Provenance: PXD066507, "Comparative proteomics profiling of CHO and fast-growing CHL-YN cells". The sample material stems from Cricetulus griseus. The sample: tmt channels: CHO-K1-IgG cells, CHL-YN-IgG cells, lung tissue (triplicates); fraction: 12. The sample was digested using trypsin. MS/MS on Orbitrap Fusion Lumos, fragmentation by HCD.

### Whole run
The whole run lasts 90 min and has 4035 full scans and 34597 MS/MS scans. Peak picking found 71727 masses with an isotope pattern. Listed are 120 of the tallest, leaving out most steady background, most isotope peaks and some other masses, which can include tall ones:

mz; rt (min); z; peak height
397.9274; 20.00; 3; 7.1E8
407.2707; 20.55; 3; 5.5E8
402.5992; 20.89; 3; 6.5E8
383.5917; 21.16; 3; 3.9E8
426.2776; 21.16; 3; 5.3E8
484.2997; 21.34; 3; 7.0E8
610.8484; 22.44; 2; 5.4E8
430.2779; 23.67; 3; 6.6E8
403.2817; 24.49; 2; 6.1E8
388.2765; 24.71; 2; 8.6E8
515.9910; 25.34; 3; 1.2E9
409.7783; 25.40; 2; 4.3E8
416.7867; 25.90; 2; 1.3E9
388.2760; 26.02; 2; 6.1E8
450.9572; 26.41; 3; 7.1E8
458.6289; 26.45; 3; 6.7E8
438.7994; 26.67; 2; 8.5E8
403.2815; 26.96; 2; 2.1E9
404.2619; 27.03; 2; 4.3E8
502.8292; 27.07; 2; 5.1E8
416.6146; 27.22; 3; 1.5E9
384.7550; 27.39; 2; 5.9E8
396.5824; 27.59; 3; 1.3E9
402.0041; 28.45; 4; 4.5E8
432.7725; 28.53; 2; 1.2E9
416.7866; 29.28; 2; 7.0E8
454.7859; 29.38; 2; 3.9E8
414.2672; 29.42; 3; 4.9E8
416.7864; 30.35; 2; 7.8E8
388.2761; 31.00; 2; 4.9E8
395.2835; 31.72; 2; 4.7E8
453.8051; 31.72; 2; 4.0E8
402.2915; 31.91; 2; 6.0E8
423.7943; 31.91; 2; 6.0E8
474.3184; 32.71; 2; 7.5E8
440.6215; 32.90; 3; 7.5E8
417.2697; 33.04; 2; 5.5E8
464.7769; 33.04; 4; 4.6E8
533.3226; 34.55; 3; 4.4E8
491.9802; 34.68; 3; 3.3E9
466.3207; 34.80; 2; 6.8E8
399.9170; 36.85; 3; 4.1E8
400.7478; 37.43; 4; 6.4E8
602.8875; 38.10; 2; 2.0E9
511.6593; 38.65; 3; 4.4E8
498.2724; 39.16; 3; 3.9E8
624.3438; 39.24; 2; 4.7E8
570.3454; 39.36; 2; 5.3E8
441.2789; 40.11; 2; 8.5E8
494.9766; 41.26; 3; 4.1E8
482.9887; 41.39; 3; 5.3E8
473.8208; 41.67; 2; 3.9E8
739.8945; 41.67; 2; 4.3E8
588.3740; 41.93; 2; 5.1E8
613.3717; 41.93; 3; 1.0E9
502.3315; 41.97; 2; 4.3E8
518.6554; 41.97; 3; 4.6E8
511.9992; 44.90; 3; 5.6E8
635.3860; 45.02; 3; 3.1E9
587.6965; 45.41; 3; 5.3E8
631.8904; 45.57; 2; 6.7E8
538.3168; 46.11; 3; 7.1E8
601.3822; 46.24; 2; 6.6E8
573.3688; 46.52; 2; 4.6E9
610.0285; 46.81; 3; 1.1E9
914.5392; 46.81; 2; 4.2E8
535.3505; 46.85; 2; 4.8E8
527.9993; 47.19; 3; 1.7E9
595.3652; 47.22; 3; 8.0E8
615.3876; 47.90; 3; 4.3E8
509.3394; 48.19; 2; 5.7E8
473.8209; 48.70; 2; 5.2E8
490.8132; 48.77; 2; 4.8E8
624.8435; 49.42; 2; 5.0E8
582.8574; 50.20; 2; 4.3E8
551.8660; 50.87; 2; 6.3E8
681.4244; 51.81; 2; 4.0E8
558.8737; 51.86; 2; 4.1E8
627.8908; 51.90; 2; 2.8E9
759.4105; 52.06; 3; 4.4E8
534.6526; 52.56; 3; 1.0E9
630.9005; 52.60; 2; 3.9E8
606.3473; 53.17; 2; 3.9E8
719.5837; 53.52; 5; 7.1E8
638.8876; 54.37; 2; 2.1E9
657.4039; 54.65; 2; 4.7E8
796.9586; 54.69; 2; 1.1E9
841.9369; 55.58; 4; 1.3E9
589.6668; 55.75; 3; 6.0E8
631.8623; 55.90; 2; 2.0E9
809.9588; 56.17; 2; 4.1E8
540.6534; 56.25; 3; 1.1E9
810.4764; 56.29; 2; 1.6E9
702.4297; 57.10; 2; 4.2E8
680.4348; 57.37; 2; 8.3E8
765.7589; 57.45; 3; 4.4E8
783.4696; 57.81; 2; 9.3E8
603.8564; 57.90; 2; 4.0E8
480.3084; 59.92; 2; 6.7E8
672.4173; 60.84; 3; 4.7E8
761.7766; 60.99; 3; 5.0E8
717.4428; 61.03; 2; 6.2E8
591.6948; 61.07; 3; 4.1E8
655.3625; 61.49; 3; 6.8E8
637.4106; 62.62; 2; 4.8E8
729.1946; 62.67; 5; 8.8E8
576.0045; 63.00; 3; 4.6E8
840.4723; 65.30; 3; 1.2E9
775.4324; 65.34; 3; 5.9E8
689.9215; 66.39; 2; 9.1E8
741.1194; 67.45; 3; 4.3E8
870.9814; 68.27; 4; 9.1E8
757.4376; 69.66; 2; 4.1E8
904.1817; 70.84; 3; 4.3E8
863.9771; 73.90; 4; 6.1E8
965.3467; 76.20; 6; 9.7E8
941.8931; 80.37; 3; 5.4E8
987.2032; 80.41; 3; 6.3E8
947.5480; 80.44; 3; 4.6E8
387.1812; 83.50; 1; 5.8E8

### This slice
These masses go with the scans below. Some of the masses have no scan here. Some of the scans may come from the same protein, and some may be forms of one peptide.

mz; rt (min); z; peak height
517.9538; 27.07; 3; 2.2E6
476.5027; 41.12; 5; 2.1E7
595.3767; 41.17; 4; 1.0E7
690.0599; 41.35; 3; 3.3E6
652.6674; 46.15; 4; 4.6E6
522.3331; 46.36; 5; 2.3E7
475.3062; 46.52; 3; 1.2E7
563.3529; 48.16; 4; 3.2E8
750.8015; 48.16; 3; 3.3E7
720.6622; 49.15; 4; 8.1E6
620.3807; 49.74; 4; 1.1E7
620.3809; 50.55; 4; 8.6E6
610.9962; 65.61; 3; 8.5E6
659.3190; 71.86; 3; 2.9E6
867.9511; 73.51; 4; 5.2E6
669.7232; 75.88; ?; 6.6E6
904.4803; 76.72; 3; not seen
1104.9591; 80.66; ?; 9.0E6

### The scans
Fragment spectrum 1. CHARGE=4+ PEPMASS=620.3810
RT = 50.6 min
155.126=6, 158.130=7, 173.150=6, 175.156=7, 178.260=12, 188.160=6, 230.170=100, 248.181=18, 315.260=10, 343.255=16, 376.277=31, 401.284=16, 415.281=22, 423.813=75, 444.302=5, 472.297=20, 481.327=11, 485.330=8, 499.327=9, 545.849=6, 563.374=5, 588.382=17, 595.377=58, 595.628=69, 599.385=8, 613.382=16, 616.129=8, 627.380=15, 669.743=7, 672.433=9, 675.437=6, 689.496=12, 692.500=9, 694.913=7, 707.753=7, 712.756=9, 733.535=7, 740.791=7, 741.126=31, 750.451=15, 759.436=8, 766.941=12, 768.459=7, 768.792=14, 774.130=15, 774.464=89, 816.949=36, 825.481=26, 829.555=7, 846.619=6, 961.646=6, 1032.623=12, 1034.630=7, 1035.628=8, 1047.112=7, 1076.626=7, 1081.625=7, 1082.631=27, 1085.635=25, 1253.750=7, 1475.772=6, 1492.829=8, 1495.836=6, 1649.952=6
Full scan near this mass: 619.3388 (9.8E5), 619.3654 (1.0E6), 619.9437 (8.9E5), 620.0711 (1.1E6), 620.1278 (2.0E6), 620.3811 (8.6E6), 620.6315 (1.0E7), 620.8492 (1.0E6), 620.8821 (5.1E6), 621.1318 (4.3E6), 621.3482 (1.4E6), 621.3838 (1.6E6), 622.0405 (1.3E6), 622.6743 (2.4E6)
Call: [TMT6plex]-LEK[TMT6plex]PAK[Succinyl]YEDIK[TMT6plex]K[TMT6plex], 0.90
Protein: Glyceraldehyde-3-phosphate dehydrogenase (GAPDH, P17244)
Fragment annotation: 376.277 -> y1, 733.535 -> y2, 846.619 -> y3, 423.813 -> y3(2+), 961.646 -> y4, 481.327 -> y4(2+), 545.849 -> y5(2+), 1253.750 -> y6, 627.380 -> y6(2+), 1649.952 -> y9, 825.481 -> y9(2+), 669.743 -> y10(3+), 712.756 -> y11(3+), 343.255 -> b1, 472.297 -> b2, 829.555 -> b3, 415.281 -> b3(2+), 499.327 -> b5(2+), 613.382 -> b6(2+), 694.913 -> b7(2+), 759.436 -> b8(2+), 816.949 -> b9(2+), 315.260 -> a1, 444.302 -> a2, 616.129 -> precursor-17(4+), 230.170 -> intact tag

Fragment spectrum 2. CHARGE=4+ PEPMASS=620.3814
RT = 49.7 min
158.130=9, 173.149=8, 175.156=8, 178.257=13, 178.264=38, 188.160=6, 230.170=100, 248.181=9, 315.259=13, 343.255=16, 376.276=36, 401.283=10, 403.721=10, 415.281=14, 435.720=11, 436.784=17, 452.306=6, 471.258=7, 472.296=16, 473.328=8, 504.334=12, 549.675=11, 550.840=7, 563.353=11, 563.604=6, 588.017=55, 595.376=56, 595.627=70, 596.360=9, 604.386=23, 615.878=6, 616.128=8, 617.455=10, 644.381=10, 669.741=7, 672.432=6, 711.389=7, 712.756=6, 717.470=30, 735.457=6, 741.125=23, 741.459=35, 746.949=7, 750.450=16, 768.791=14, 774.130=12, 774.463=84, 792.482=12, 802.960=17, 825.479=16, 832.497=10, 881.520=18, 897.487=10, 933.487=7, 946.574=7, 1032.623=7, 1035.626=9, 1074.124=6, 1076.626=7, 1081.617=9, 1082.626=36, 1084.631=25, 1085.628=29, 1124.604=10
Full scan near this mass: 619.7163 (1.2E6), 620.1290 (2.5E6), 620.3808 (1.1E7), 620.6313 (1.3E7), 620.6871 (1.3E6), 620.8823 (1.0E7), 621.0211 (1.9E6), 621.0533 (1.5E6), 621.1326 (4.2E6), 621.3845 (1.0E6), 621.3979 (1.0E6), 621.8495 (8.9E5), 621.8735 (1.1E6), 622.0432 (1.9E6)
Same precursor as scan 1. A modification may sit on another residue here, which would move the fragments between the two sites. The peaks in common include that scan's b1, b2, b3(2+), y1, y9(2+), y10(3+) and y11(3+).
Call: [TMT6plex]-LEK[TMT6plex]PAK[TMT6plex]YEDIK[Succinyl]K[TMT6plex], 0.90
Protein: Glyceraldehyde-3-phosphate dehydrogenase (GAPDH, P17244)
Fragment annotation: 376.276 -> y1, 604.386 -> y2, 717.470 -> y3, 832.497 -> y4, 1124.604 -> y6, 825.479 -> y9(2+), 669.741 -> y10(3+), 712.756 -> y11(3+), 343.255 -> b1, 472.296 -> b2, 415.281 -> b3(2+), 452.306 -> b6(3+), 549.675 -> b8(3+), 881.520 -> b9(2+), 588.017 -> b9(3+), 315.259 -> a1, 615.878 -> precursor-18(4+), 616.128 -> precursor-17(4+), 933.487 -> internal-PAK[TMT6plex]YED, 230.170 -> intact tag

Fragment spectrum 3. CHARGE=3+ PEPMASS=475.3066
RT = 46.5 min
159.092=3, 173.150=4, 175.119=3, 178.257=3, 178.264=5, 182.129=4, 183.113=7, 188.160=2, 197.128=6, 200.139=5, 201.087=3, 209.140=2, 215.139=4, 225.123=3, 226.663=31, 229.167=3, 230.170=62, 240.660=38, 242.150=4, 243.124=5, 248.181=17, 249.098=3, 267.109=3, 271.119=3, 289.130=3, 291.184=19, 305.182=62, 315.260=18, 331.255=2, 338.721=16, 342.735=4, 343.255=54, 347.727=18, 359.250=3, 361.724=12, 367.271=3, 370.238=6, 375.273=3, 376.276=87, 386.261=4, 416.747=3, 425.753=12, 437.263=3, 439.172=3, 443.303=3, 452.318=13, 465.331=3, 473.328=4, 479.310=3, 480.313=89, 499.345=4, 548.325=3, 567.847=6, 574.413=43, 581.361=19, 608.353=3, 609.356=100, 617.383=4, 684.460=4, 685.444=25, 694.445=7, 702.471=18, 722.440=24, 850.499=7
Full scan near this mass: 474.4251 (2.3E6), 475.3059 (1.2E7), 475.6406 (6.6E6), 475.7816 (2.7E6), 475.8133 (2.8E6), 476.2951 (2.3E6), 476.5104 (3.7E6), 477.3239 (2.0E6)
Call: [TMT6plex]-IHEIQVVK[TMT6plex], 0.99
Protein: Large ribosomal subunit protein bL19m (Mrpl19, G3H0P3)
Fragment annotation: 376.276 -> y1, 574.413 -> y3, 702.471 -> y4, 343.255 -> b1, 480.313 -> b2, 240.660 -> b2(2+), 609.356 -> b3, 305.182 -> b3(2+), 722.440 -> b4, 361.724 -> b4(2+), 850.499 -> b5, 425.753 -> b5(2+), 359.250 -> y1-17, 684.460 -> y4-18, 685.444 -> y4-17, 416.747 -> b5-18(2+), 315.260 -> a1, 452.318 -> a2, 581.361 -> a3, 694.445 -> a4, 242.150 -> internal-IQ, 249.098 -> internal-HE-18, 267.109 -> internal-HE, 230.170 -> intact tag

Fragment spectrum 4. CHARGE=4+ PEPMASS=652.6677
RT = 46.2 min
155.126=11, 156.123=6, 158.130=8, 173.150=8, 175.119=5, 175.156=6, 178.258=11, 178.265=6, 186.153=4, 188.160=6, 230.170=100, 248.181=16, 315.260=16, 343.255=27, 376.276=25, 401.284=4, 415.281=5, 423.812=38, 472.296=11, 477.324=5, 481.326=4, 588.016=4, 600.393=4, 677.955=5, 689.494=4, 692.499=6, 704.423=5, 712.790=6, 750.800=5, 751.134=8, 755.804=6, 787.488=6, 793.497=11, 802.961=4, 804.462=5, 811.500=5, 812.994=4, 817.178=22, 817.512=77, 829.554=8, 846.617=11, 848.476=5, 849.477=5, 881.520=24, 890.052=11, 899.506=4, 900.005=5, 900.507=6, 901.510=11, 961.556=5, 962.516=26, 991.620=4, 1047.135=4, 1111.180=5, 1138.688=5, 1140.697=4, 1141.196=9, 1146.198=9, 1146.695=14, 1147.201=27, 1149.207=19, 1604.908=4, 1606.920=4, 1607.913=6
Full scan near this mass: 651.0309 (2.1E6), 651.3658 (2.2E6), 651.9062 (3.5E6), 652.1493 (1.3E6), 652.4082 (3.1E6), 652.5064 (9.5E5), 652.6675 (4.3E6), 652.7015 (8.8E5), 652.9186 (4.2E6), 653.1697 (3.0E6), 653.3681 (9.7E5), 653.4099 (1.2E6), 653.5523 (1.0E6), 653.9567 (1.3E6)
Relative to scan 2, the neutral mass is about 129.15 Da heavier. Recurring here: that scan's b1, b2, b3(2+), b9(2+), b9(3+) and y1. Shifted by that mass, divided by the ion's charge: scan 2's y3 to 846.617, y9(2+) to 890.052, y10(3+) to 712.790, y11(3+) to 755.804.
Call: [TMT6plex]-LEK[TMT6plex]PAK[TMT6plex]YEDIK[TMT6plex]K[TMT6plex], 0.99
Protein: Glyceraldehyde-3-phosphate dehydrogenase (GAPDH, P17244)
Fragment annotation: 376.276 -> y1, 846.617 -> y3, 423.812 -> y3(2+), 481.326 -> y4(2+), 890.052 -> y9(2+), 712.790 -> y10(3+), 755.804 -> y11(3+), 343.255 -> b1, 472.296 -> b2, 829.554 -> b3, 415.281 -> b3(2+), 677.955 -> b6(2+), 881.520 -> b9(2+), 588.016 -> b9(3+), 315.260 -> a1, 230.170 -> intact tag

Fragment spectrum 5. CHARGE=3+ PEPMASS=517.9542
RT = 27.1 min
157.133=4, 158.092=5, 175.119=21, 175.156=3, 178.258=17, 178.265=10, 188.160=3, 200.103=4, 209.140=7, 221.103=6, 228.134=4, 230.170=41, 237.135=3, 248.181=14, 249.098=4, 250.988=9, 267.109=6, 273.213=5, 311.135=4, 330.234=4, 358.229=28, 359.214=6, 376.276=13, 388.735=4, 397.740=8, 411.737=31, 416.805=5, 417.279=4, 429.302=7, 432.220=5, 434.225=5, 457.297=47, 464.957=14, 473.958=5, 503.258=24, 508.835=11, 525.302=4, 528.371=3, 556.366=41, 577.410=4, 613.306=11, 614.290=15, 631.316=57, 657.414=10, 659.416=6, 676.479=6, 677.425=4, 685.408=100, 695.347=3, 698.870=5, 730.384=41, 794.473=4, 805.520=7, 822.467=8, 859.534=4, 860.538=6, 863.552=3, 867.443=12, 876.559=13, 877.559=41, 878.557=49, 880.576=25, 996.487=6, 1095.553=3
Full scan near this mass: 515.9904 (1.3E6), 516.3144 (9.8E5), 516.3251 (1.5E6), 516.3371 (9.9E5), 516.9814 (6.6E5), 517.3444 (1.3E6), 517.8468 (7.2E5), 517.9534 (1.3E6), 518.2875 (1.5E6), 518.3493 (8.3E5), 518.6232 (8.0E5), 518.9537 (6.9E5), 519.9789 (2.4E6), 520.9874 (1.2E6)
Call: [TMT6plex]-QVVEHVQAQER, 0.99
Protein: Protein PML (A0A8C2LMX5)
Fragment annotation: 175.119 -> y1, 432.220 -> y3, 503.258 -> y4, 631.316 -> y5, 730.384 -> y6, 867.443 -> y7, 434.225 -> y7(2+), 996.487 -> y8, 1095.553 -> y9, 358.229 -> b1, 457.297 -> b2, 556.366 -> b3, 685.408 -> b4, 822.467 -> b5, 411.737 -> b5(2+), 525.302 -> b7(2+), 158.092 -> y1-17, 613.306 -> y5-18, 614.290 -> y5-17, 330.234 -> a1, 429.302 -> a2, 528.371 -> a3, 657.414 -> a4, 794.473 -> a5, 200.103 -> internal-QA, 209.140 -> internal-HV-28, 228.134 -> internal-VQ, 237.135 -> internal-HV, 249.098 -> internal-EH-18, 267.109 -> internal-EH, 230.170 -> intact tag

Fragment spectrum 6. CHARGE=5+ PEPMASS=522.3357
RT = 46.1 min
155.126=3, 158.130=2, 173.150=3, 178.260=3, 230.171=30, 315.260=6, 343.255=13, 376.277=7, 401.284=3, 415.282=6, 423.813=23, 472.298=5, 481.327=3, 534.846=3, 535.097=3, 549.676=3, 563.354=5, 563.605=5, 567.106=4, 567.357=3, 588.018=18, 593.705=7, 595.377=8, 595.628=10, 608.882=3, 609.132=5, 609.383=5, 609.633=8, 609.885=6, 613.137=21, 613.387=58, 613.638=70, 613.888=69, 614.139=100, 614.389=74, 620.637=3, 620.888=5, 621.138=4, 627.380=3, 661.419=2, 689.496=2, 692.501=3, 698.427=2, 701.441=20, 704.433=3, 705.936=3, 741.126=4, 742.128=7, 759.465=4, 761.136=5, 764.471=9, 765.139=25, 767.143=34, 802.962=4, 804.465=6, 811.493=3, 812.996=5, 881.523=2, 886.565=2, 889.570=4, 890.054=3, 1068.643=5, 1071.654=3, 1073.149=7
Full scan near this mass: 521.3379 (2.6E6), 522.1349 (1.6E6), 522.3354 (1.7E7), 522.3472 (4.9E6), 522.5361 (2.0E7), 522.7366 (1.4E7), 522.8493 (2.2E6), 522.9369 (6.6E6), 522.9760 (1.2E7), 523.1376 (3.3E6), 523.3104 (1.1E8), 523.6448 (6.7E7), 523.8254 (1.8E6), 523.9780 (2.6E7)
The same neutral mass as scan 4, at another charge and at about the same time. The peaks in common include that scan's b2, b3(2+), b9(2+), b9(3+), y1, y3(2+), y4(2+) and y9(2+).
Call: [TMT6plex]-LEK[TMT6plex]PAK[TMT6plex]YEDIK[TMT6plex]K[TMT6plex], 0.90
Protein: Glyceraldehyde-3-phosphate dehydrogenase (GAPDH, P17244)
Fragment annotation: 376.277 -> y1, 423.813 -> y3(2+), 481.327 -> y4(2+), 627.380 -> y6(2+), 890.054 -> y9(2+), 593.705 -> y9(3+), 343.255 -> b1, 472.298 -> b2, 415.282 -> b3(2+), 549.676 -> b8(3+), 881.523 -> b9(2+), 588.018 -> b9(3+), 315.260 -> a1, 230.171 -> intact tag

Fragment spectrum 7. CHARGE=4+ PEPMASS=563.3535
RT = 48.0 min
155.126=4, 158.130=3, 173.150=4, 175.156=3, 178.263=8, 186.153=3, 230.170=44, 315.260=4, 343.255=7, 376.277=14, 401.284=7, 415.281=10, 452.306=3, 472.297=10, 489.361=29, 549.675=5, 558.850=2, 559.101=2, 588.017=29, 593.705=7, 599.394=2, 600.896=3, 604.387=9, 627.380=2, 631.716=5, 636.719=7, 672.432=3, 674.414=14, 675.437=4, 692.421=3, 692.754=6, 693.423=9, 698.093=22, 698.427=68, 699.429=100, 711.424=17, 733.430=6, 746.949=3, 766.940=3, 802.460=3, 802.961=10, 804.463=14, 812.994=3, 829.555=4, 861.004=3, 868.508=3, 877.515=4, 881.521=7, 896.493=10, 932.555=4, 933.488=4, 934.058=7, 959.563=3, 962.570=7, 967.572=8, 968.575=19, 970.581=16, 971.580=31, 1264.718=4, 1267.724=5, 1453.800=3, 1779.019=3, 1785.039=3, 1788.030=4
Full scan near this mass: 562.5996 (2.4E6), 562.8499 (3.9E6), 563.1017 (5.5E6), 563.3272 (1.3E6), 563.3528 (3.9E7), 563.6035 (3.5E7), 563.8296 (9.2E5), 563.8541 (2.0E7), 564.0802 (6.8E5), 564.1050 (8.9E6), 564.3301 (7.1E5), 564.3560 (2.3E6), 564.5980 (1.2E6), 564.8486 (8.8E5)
Compared with scan 4, this peptide measures about 357.26 Da lighter. The peaks in common include that scan's b1, b2, b3, b3(2+), b9(2+), b9(3+) and y1. Shifted by that mass, divided by the ion's charge: scan 4's y3 to 489.361 (y2 here), y9(2+) to 711.424 (y8(2+) here), y10(3+) to 593.705 (y9(3+) here), y11(3+) to 636.719 (y10(3+) here).
Call: [TMT6plex]-LEK[TMT6plex]PAK[TMT6plex]YEDIK[TMT6plex], 0.99
Protein: Glyceraldehyde-3-phosphate dehydrogenase (GAPDH, P17244)
Fragment annotation: 376.277 -> y1, 489.361 -> y2, 604.387 -> y3, 733.430 -> y4, 896.493 -> y5, 627.380 -> y6(2+), 711.424 -> y8(2+), 593.705 -> y9(3+), 636.719 -> y10(3+), 343.255 -> b1, 472.297 -> b2, 829.555 -> b3, 415.281 -> b3(2+), 452.306 -> b6(3+), 549.675 -> b8(3+), 881.521 -> b9(2+), 588.017 -> b9(3+), 315.260 -> a1, 558.850 -> precursor-18(4+), 559.101 -> precursor-17(4+), 933.488 -> internal-PAK[TMT6plex]YED, 230.170 -> intact tag

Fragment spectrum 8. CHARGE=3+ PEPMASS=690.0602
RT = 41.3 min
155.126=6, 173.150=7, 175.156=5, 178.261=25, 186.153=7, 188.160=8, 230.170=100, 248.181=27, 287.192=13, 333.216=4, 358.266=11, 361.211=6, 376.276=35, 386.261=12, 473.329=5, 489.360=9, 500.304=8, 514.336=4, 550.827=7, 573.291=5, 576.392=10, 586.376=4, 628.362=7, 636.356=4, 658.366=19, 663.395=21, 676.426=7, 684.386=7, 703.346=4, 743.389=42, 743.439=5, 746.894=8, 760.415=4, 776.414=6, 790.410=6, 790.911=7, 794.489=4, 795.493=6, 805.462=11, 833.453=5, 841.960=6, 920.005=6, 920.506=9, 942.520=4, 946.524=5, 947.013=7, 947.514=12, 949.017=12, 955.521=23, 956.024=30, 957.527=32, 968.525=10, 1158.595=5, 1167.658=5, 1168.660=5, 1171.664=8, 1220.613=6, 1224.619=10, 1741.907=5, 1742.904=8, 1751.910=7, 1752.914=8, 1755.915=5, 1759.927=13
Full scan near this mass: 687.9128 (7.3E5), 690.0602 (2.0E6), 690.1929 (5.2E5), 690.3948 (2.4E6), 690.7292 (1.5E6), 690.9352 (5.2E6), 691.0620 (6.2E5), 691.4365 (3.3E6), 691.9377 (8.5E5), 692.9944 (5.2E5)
Call: [TMT6plex]-GVNQDK[TMT6plex]YDNSLK[TMT6plex], 0.99
Protein: Glyceraldehyde-3-phosphate dehydrogenase (GAPDH, P17244)
Fragment annotation: 376.276 -> y1, 489.360 -> y2, 576.392 -> y3, 805.462 -> y5, 968.525 -> y6, 663.395 -> y7(2+), 841.960 -> y10(2+), 287.192 -> b1, 386.261 -> b2, 500.304 -> b3, 628.362 -> b4, 743.389 -> b5, 550.827 -> b6(2+), 746.894 -> b9(2+), 790.410 -> b10(2+), 833.453 -> y10-17(2+), 358.266 -> a2, 684.386 -> precursor-17(3+), 636.356 -> internal-DK[TMT6plex]Y, 230.170 -> intact tag, 790.911 -> b10(2+) isotope

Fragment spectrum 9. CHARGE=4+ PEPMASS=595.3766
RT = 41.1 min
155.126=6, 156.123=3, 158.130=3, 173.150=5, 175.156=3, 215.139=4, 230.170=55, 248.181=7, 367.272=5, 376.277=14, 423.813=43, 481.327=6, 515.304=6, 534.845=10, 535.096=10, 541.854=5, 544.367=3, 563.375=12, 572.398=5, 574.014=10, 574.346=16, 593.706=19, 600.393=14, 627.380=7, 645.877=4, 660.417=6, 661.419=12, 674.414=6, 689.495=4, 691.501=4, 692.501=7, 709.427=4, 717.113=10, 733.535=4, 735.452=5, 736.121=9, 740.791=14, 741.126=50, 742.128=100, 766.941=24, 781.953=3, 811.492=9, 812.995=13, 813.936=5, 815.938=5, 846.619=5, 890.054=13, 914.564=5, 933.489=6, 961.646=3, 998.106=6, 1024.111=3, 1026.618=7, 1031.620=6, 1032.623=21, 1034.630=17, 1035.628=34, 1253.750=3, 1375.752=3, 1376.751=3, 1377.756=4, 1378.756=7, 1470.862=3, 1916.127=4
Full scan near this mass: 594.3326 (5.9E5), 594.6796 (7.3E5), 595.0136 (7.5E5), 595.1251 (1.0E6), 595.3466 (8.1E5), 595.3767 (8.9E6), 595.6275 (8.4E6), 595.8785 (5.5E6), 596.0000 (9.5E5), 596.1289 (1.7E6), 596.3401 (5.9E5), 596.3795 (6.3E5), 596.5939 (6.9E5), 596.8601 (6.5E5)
Against scan 4, this peptide measures about 229.16 Da lighter. The peaks in common include that scan's y1, y3, y3(2+), y4(2+) and y9(2+). Moved by the same mass, divided by the ion's charge: that scan's b3 to 600.393, b6(2+) to 563.375, b9(2+) to 766.941.
Call: LEK[TMT6plex]PAK[TMT6plex]YEDIK[TMT6plex]K[TMT6plex], 0.99
Protein: Glyceraldehyde-3-phosphate dehydrogenase (GAPDH, P17244)
Fragment annotation: 376.277 -> y1, 733.535 -> y2, 367.272 -> y2(2+), 846.619 -> y3, 423.813 -> y3(2+), 961.646 -> y4, 481.327 -> y4(2+), 1253.750 -> y6, 627.380 -> y6(2+), 890.054 -> y9(2+), 593.706 -> y9(3+), 534.845 -> y10(4+), 600.393 -> b3, 563.375 -> b6(2+), 709.427 -> b8(2+), 766.941 -> b9(2+), 215.139 -> a2, 572.398 -> a3, 933.489 -> internal-PAK[TMT6plex]YED, 230.170 -> intact tag, 535.096 -> y10(4+) isotope

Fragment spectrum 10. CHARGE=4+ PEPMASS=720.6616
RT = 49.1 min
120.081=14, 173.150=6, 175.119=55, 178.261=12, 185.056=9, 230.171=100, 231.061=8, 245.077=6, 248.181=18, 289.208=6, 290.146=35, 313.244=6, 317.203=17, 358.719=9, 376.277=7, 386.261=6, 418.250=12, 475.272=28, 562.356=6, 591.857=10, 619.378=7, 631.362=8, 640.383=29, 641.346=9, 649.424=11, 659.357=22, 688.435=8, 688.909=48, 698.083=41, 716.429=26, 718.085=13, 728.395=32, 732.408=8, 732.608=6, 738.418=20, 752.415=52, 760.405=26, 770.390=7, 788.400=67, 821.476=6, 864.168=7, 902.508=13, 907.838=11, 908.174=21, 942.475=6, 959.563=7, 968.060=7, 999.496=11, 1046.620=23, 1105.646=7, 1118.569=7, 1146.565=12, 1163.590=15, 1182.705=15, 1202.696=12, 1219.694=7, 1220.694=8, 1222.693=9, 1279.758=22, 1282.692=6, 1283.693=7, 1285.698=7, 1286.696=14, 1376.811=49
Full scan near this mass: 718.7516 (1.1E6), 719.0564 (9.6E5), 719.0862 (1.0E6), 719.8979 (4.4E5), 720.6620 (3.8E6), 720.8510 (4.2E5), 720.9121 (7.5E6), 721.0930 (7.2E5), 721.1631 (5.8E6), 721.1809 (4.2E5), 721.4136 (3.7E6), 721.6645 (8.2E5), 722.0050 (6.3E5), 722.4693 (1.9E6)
Call: [TMT6plex]-STGPSEPGGFK[TMT6plex]PPPK[TMT6plex]PVLEDR, 0.99
Protein: Large ribosomal subunit protein bL19m (Mrpl19, G3H0P3)
Fragment annotation: 175.119 -> y1, 290.146 -> y2, 728.395 -> y6, 1182.705 -> y8, 591.857 -> y8(2+), 1279.758 -> y9, 640.383 -> y9(2+), 1376.811 -> y10, 688.909 -> y10(2+), 1046.620 -> y15(2+), 698.083 -> y15(3+), 317.203 -> b1, 418.250 -> b2, 475.272 -> b3, 659.357 -> b5, 788.400 -> b6, 942.475 -> b8, 999.496 -> b9, 1146.565 -> b10, 752.415 -> b11(2+), 718.085 -> b15(3+), 864.168 -> b19(3+), 902.508 -> b20(3+), 641.346 -> b5-18, 770.390 -> b6-18, 289.208 -> a1, 631.362 -> a5, 760.405 -> a6, 1118.569 -> a10, 245.077 -> internal-ED, 562.356 -> internal-GFK[TMT6plex], 619.378 -> internal-GGFK[TMT6plex], 649.424 -> internal-K[TMT6plex]PPP, 716.429 -> internal-PGGFK[TMT6plex], 120.081 -> imm. F, 230.171 -> intact tag

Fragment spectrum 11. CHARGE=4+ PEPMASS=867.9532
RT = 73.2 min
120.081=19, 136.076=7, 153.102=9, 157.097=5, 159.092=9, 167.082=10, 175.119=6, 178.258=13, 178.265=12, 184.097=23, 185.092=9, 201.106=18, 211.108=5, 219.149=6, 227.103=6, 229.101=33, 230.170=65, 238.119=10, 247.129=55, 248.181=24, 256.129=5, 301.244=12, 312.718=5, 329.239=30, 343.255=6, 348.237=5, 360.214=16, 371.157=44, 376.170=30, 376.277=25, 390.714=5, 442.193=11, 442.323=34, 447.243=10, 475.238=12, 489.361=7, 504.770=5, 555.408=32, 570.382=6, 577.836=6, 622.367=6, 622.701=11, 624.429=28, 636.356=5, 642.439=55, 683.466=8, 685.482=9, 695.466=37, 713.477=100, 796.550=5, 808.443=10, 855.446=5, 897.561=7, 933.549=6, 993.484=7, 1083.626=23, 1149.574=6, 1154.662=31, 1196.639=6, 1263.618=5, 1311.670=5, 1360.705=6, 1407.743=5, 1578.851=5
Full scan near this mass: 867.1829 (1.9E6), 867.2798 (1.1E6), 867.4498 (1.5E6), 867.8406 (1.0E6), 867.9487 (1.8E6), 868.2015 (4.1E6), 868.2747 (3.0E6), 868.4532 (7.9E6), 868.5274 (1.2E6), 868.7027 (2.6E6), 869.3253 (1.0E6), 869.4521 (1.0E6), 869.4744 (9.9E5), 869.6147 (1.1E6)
Call: [TMT6plex]-VIISAPSADAPMFVMGVNQDK[Succinyl]YDNSLK[TMT6plex], 0.60; else something unlisted, 0.40
Protein: Glyceraldehyde-3-phosphate dehydrogenase (GAPDH, P17244), if the peptide is right
Fragment annotation: 376.277 -> y1, 489.361 -> y2, 1196.639 -> y7, 1311.670 -> y8, 329.239 -> b1, 442.323 -> b2, 555.408 -> b3, 642.439 -> b4, 713.477 -> b5, 897.561 -> b7, 1083.626 -> b9, 1154.662 -> b10, 624.429 -> b4-18, 695.466 -> b5-18, 301.244 -> a1, 685.482 -> a5, 157.097 -> internal-GV, 167.082 -> internal-PS-18, 185.092 -> internal-PS, 201.106 -> internal-PM-28, 229.101 -> internal-PM, 238.119 -> internal-SAP-18, 256.129 -> internal-SAP, 371.157 -> internal-PSAD, 376.170 -> internal-PMF, 442.193 -> internal-PSADA, 475.238 -> internal-PMFV, 120.081 -> imm. F, 136.076 -> imm. Y, 230.170 -> intact tag

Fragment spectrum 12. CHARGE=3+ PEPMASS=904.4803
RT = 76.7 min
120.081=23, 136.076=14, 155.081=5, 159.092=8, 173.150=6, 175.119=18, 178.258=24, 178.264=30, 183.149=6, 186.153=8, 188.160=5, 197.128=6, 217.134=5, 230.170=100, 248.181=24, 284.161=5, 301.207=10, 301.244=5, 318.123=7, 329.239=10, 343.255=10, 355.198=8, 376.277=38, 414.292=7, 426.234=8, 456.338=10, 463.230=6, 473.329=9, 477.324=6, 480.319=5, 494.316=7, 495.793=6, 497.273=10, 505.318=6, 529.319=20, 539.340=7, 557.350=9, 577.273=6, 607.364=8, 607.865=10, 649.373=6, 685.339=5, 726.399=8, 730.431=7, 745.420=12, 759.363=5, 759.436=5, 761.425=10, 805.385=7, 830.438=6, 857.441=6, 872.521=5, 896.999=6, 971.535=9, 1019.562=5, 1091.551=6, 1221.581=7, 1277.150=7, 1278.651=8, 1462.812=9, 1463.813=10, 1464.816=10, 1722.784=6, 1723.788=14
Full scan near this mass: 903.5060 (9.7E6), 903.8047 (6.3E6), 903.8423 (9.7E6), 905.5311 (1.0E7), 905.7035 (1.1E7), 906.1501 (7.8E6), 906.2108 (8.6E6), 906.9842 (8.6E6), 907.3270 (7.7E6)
Call: [TMT6plex]-ALDK[TMT6plex]TPEFELSDIFYFC[Carbamidomethyl]R isolated at M+2, 0.65; else something unlisted, 0.35
Protein: Glycerol-3-phosphate acyltransferase 4 (Gpat4, G3HHI4), if the peptide is right
Fragment annotation: 175.119 -> y1, 1722.784 -> y13, 301.207 -> b1, 414.292 -> b2, 529.319 -> b3, 494.316 -> b5(2+), 607.364 -> b7(2+), 745.420 -> b9(2+), 318.123 -> y2-17, 120.081 -> imm. F, 136.076 -> imm. Y, 230.170 -> intact tag, 607.865 -> b7(2+) isotope, 1723.788 -> y13 isotope

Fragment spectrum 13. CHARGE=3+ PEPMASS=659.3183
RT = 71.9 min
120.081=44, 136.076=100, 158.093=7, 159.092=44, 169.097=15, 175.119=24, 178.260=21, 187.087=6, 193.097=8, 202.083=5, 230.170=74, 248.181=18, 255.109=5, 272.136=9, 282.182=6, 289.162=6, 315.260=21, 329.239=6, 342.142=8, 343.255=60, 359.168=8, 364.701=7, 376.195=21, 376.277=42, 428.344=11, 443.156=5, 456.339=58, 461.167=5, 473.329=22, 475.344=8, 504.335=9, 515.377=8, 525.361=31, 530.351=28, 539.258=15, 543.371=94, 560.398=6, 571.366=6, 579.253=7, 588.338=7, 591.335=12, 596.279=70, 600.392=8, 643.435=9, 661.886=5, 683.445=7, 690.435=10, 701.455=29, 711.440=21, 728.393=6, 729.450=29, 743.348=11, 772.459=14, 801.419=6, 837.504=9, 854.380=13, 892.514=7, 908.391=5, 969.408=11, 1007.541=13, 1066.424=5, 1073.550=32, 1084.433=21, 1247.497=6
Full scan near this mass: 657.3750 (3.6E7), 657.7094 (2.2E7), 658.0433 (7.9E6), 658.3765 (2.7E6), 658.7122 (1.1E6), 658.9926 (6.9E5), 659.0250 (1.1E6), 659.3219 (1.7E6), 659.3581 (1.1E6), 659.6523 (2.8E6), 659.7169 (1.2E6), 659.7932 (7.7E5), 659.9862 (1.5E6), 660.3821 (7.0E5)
Call: [TMT6plex]-LISWYDN[Ammonia-loss]EFGYSNR, 0.75; else something unlisted, 0.25
Protein: Glyceraldehyde-3-phosphate dehydrogenase (GAPDH, P17244), if the peptide is right
Fragment annotation: 175.119 -> y1, 289.162 -> y2, 376.195 -> y3, 539.258 -> y4, 596.279 -> y5, 743.348 -> y6, 969.408 -> y8, 1084.433 -> y9, 1247.497 -> y10, 343.255 -> b1, 456.339 -> b2, 543.371 -> b3, 729.450 -> b4, 892.514 -> b5, 1007.541 -> b6, 158.093 -> y1-17, 272.136 -> y2-17, 359.168 -> y3-17, 579.253 -> y5-17, 854.380 -> y7-18, 1066.424 -> y9-18, 525.361 -> b3-18, 711.440 -> b4-18, 315.260 -> a1, 428.344 -> a2, 515.377 -> a3, 701.455 -> a4, 202.083 -> internal-SN, 120.081 -> imm. F, 136.076 -> imm. Y, 159.092 -> imm. W, 230.170 -> intact tag

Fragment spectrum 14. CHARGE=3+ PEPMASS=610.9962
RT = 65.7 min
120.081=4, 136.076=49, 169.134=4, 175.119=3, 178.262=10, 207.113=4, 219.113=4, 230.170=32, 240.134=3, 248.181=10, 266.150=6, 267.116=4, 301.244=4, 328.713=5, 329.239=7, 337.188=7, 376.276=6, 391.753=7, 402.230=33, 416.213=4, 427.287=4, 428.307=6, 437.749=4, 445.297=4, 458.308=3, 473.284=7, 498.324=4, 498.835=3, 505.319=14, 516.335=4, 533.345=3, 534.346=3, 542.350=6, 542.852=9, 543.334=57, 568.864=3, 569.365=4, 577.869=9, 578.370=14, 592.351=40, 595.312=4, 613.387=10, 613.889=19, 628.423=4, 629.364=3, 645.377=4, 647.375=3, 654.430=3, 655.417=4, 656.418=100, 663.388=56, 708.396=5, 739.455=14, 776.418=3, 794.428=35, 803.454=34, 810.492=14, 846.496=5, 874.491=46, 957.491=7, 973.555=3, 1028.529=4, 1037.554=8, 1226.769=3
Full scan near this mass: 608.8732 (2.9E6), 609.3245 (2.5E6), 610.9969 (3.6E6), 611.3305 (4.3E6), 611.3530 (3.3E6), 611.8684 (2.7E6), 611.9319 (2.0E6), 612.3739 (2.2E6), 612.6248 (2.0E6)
Call: [TMT6plex]-VVDLM[Oxidation]AYMASK[TMT6plex]E, 0.99
Protein: Glyceraldehyde-3-phosphate dehydrogenase (GAPDH, P17244)
Fragment annotation: 505.319 -> y2, 592.351 -> y3, 663.388 -> y4, 794.428 -> y5, 957.491 -> y6, 1028.529 -> y7, 329.239 -> b1, 428.307 -> b2, 543.334 -> b3, 656.418 -> b4, 803.454 -> b5, 874.491 -> b6, 1037.554 -> b7, 645.377 -> y4-18, 776.418 -> y5-18, 739.455 -> b5-64, 810.492 -> b6-64, 973.555 -> b7-64, 301.244 -> a1, 628.423 -> a4, 846.496 -> a6, 427.287 -> internal-SK[TMT6plex]-18, 445.297 -> internal-SK[TMT6plex], 498.324 -> internal-ASK[TMT6plex]-18, 516.335 -> internal-ASK[TMT6plex], 647.375 -> internal-MASK[TMT6plex], 136.076 -> imm. Y, 230.170 -> intact tag

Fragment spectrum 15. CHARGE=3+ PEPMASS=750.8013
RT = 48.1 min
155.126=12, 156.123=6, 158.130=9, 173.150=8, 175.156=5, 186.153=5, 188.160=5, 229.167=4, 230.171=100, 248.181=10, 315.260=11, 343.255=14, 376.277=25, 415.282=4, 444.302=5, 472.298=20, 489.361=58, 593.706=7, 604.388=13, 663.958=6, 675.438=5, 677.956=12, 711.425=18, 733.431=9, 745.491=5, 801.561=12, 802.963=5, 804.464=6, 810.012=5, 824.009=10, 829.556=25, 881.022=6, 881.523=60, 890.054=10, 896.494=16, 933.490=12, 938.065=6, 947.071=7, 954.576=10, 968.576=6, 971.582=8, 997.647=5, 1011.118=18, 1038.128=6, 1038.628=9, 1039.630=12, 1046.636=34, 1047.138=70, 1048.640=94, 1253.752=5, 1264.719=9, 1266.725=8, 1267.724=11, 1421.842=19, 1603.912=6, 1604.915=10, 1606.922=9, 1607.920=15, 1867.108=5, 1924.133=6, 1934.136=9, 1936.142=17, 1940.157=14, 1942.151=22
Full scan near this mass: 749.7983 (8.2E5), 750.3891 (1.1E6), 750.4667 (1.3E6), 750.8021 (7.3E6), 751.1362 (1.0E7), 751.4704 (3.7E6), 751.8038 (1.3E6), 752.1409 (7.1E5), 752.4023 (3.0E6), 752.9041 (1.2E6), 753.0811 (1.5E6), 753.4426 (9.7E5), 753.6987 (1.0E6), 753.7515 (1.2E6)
Same neutral mass as scan 7, at another charge and at about the same time. Shared peaks include that scan's b9(2+), y1, y2, y3, y4, y5, y8(2+) and y9(3+).
Call: [TMT6plex]-LEK[TMT6plex]PAK[TMT6plex]YEDIK[TMT6plex], 0.99
Protein: Glyceraldehyde-3-phosphate dehydrogenase (GAPDH, P17244)
Fragment annotation: 376.277 -> y1, 489.361 -> y2, 604.388 -> y3, 733.431 -> y4, 896.494 -> y5, 1253.752 -> y6, 1421.842 -> y8, 711.425 -> y8(2+), 890.054 -> y9(2+), 593.706 -> y9(3+), 954.576 -> y10(2+), 343.255 -> b1, 472.298 -> b2, 829.556 -> b3, 415.282 -> b3(2+), 997.647 -> b5, 677.956 -> b6(2+), 824.009 -> b8(2+), 881.523 -> b9(2+), 938.065 -> b10(2+), 315.260 -> a1, 444.302 -> a2, 801.561 -> a3, 933.490 -> internal-PAK[TMT6plex]YED, 230.171 -> intact tag

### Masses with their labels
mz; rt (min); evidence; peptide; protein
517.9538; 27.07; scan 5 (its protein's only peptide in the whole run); [TMT6plex]-QVVEHVQAQER; Protein PML (A0A8C2LMX5) (rests on one peptide)
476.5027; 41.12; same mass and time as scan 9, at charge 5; LEK[TMT6plex]PAK[TMT6plex]YEDIK[TMT6plex]K[TMT6plex]; GAPDH
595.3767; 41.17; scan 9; LEK[TMT6plex]PAK[TMT6plex]YEDIK[TMT6plex]K[TMT6plex]; GAPDH
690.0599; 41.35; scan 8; [TMT6plex]-GVNQDK[TMT6plex]YDNSLK[TMT6plex]; GAPDH
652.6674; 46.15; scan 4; [TMT6plex]-LEK[TMT6plex]PAK[TMT6plex]YEDIK[TMT6plex]K[TMT6plex]; GAPDH
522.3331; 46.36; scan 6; [TMT6plex]-LEK[TMT6plex]PAK[TMT6plex]YEDIK[TMT6plex]K[TMT6plex]; GAPDH
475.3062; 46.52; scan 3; [TMT6plex]-IHEIQVVK[TMT6plex]; Mrpl19
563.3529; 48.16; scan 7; [TMT6plex]-LEK[TMT6plex]PAK[TMT6plex]YEDIK[TMT6plex]; GAPDH
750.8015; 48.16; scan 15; [TMT6plex]-LEK[TMT6plex]PAK[TMT6plex]YEDIK[TMT6plex]; GAPDH
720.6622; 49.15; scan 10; [TMT6plex]-STGPSEPGGFK[TMT6plex]PPPK[TMT6plex]PVLEDR; Mrpl19
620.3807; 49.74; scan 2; [TMT6plex]-LEK[TMT6plex]PAK[TMT6plex]YEDIK[Succinyl]K[TMT6plex]; GAPDH
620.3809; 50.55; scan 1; [TMT6plex]-LEK[TMT6plex]PAK[Succinyl]YEDIK[TMT6plex]K[TMT6plex]; GAPDH
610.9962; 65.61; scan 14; [TMT6plex]-VVDLM[Oxidation]AYMASK[TMT6plex]E; GAPDH
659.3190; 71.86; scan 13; [TMT6plex]-LISWYDN[Ammonia-loss]EFGYSNR (uncertain); GAPDH, if the peptide is right
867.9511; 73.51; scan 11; [TMT6plex]-VIISAPSADAPMFVMGVNQDK[Succinyl]YDNSLK[TMT6plex] (uncertain); GAPDH, if the peptide is right
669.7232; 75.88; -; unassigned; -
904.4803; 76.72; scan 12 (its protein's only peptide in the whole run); [TMT6plex]-ALDK[TMT6plex]TPEFELSDIFYFC[Carbamidomethyl]R isolated at M+2 (uncertain); Gpat4, if the peptide is right (rests on one peptide)
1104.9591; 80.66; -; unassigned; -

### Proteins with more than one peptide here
- Scans 1, 2, 4, 6, 7, 8, 9, 14 and 15: 4 peptides of Glyceraldehyde-3-phosphate dehydrogenase (GAPDH, P17244). These scans cover residues 132-143, 247-258 and 322-333 of its 333 residues. Scans 11 and 13 may belong here too.
- Scans 3 and 10: 2 peptides of Large ribosomal subunit protein bL19m (Mrpl19, G3H0P3). These scans cover residues 45-65 and 171-178 of its 292 residues.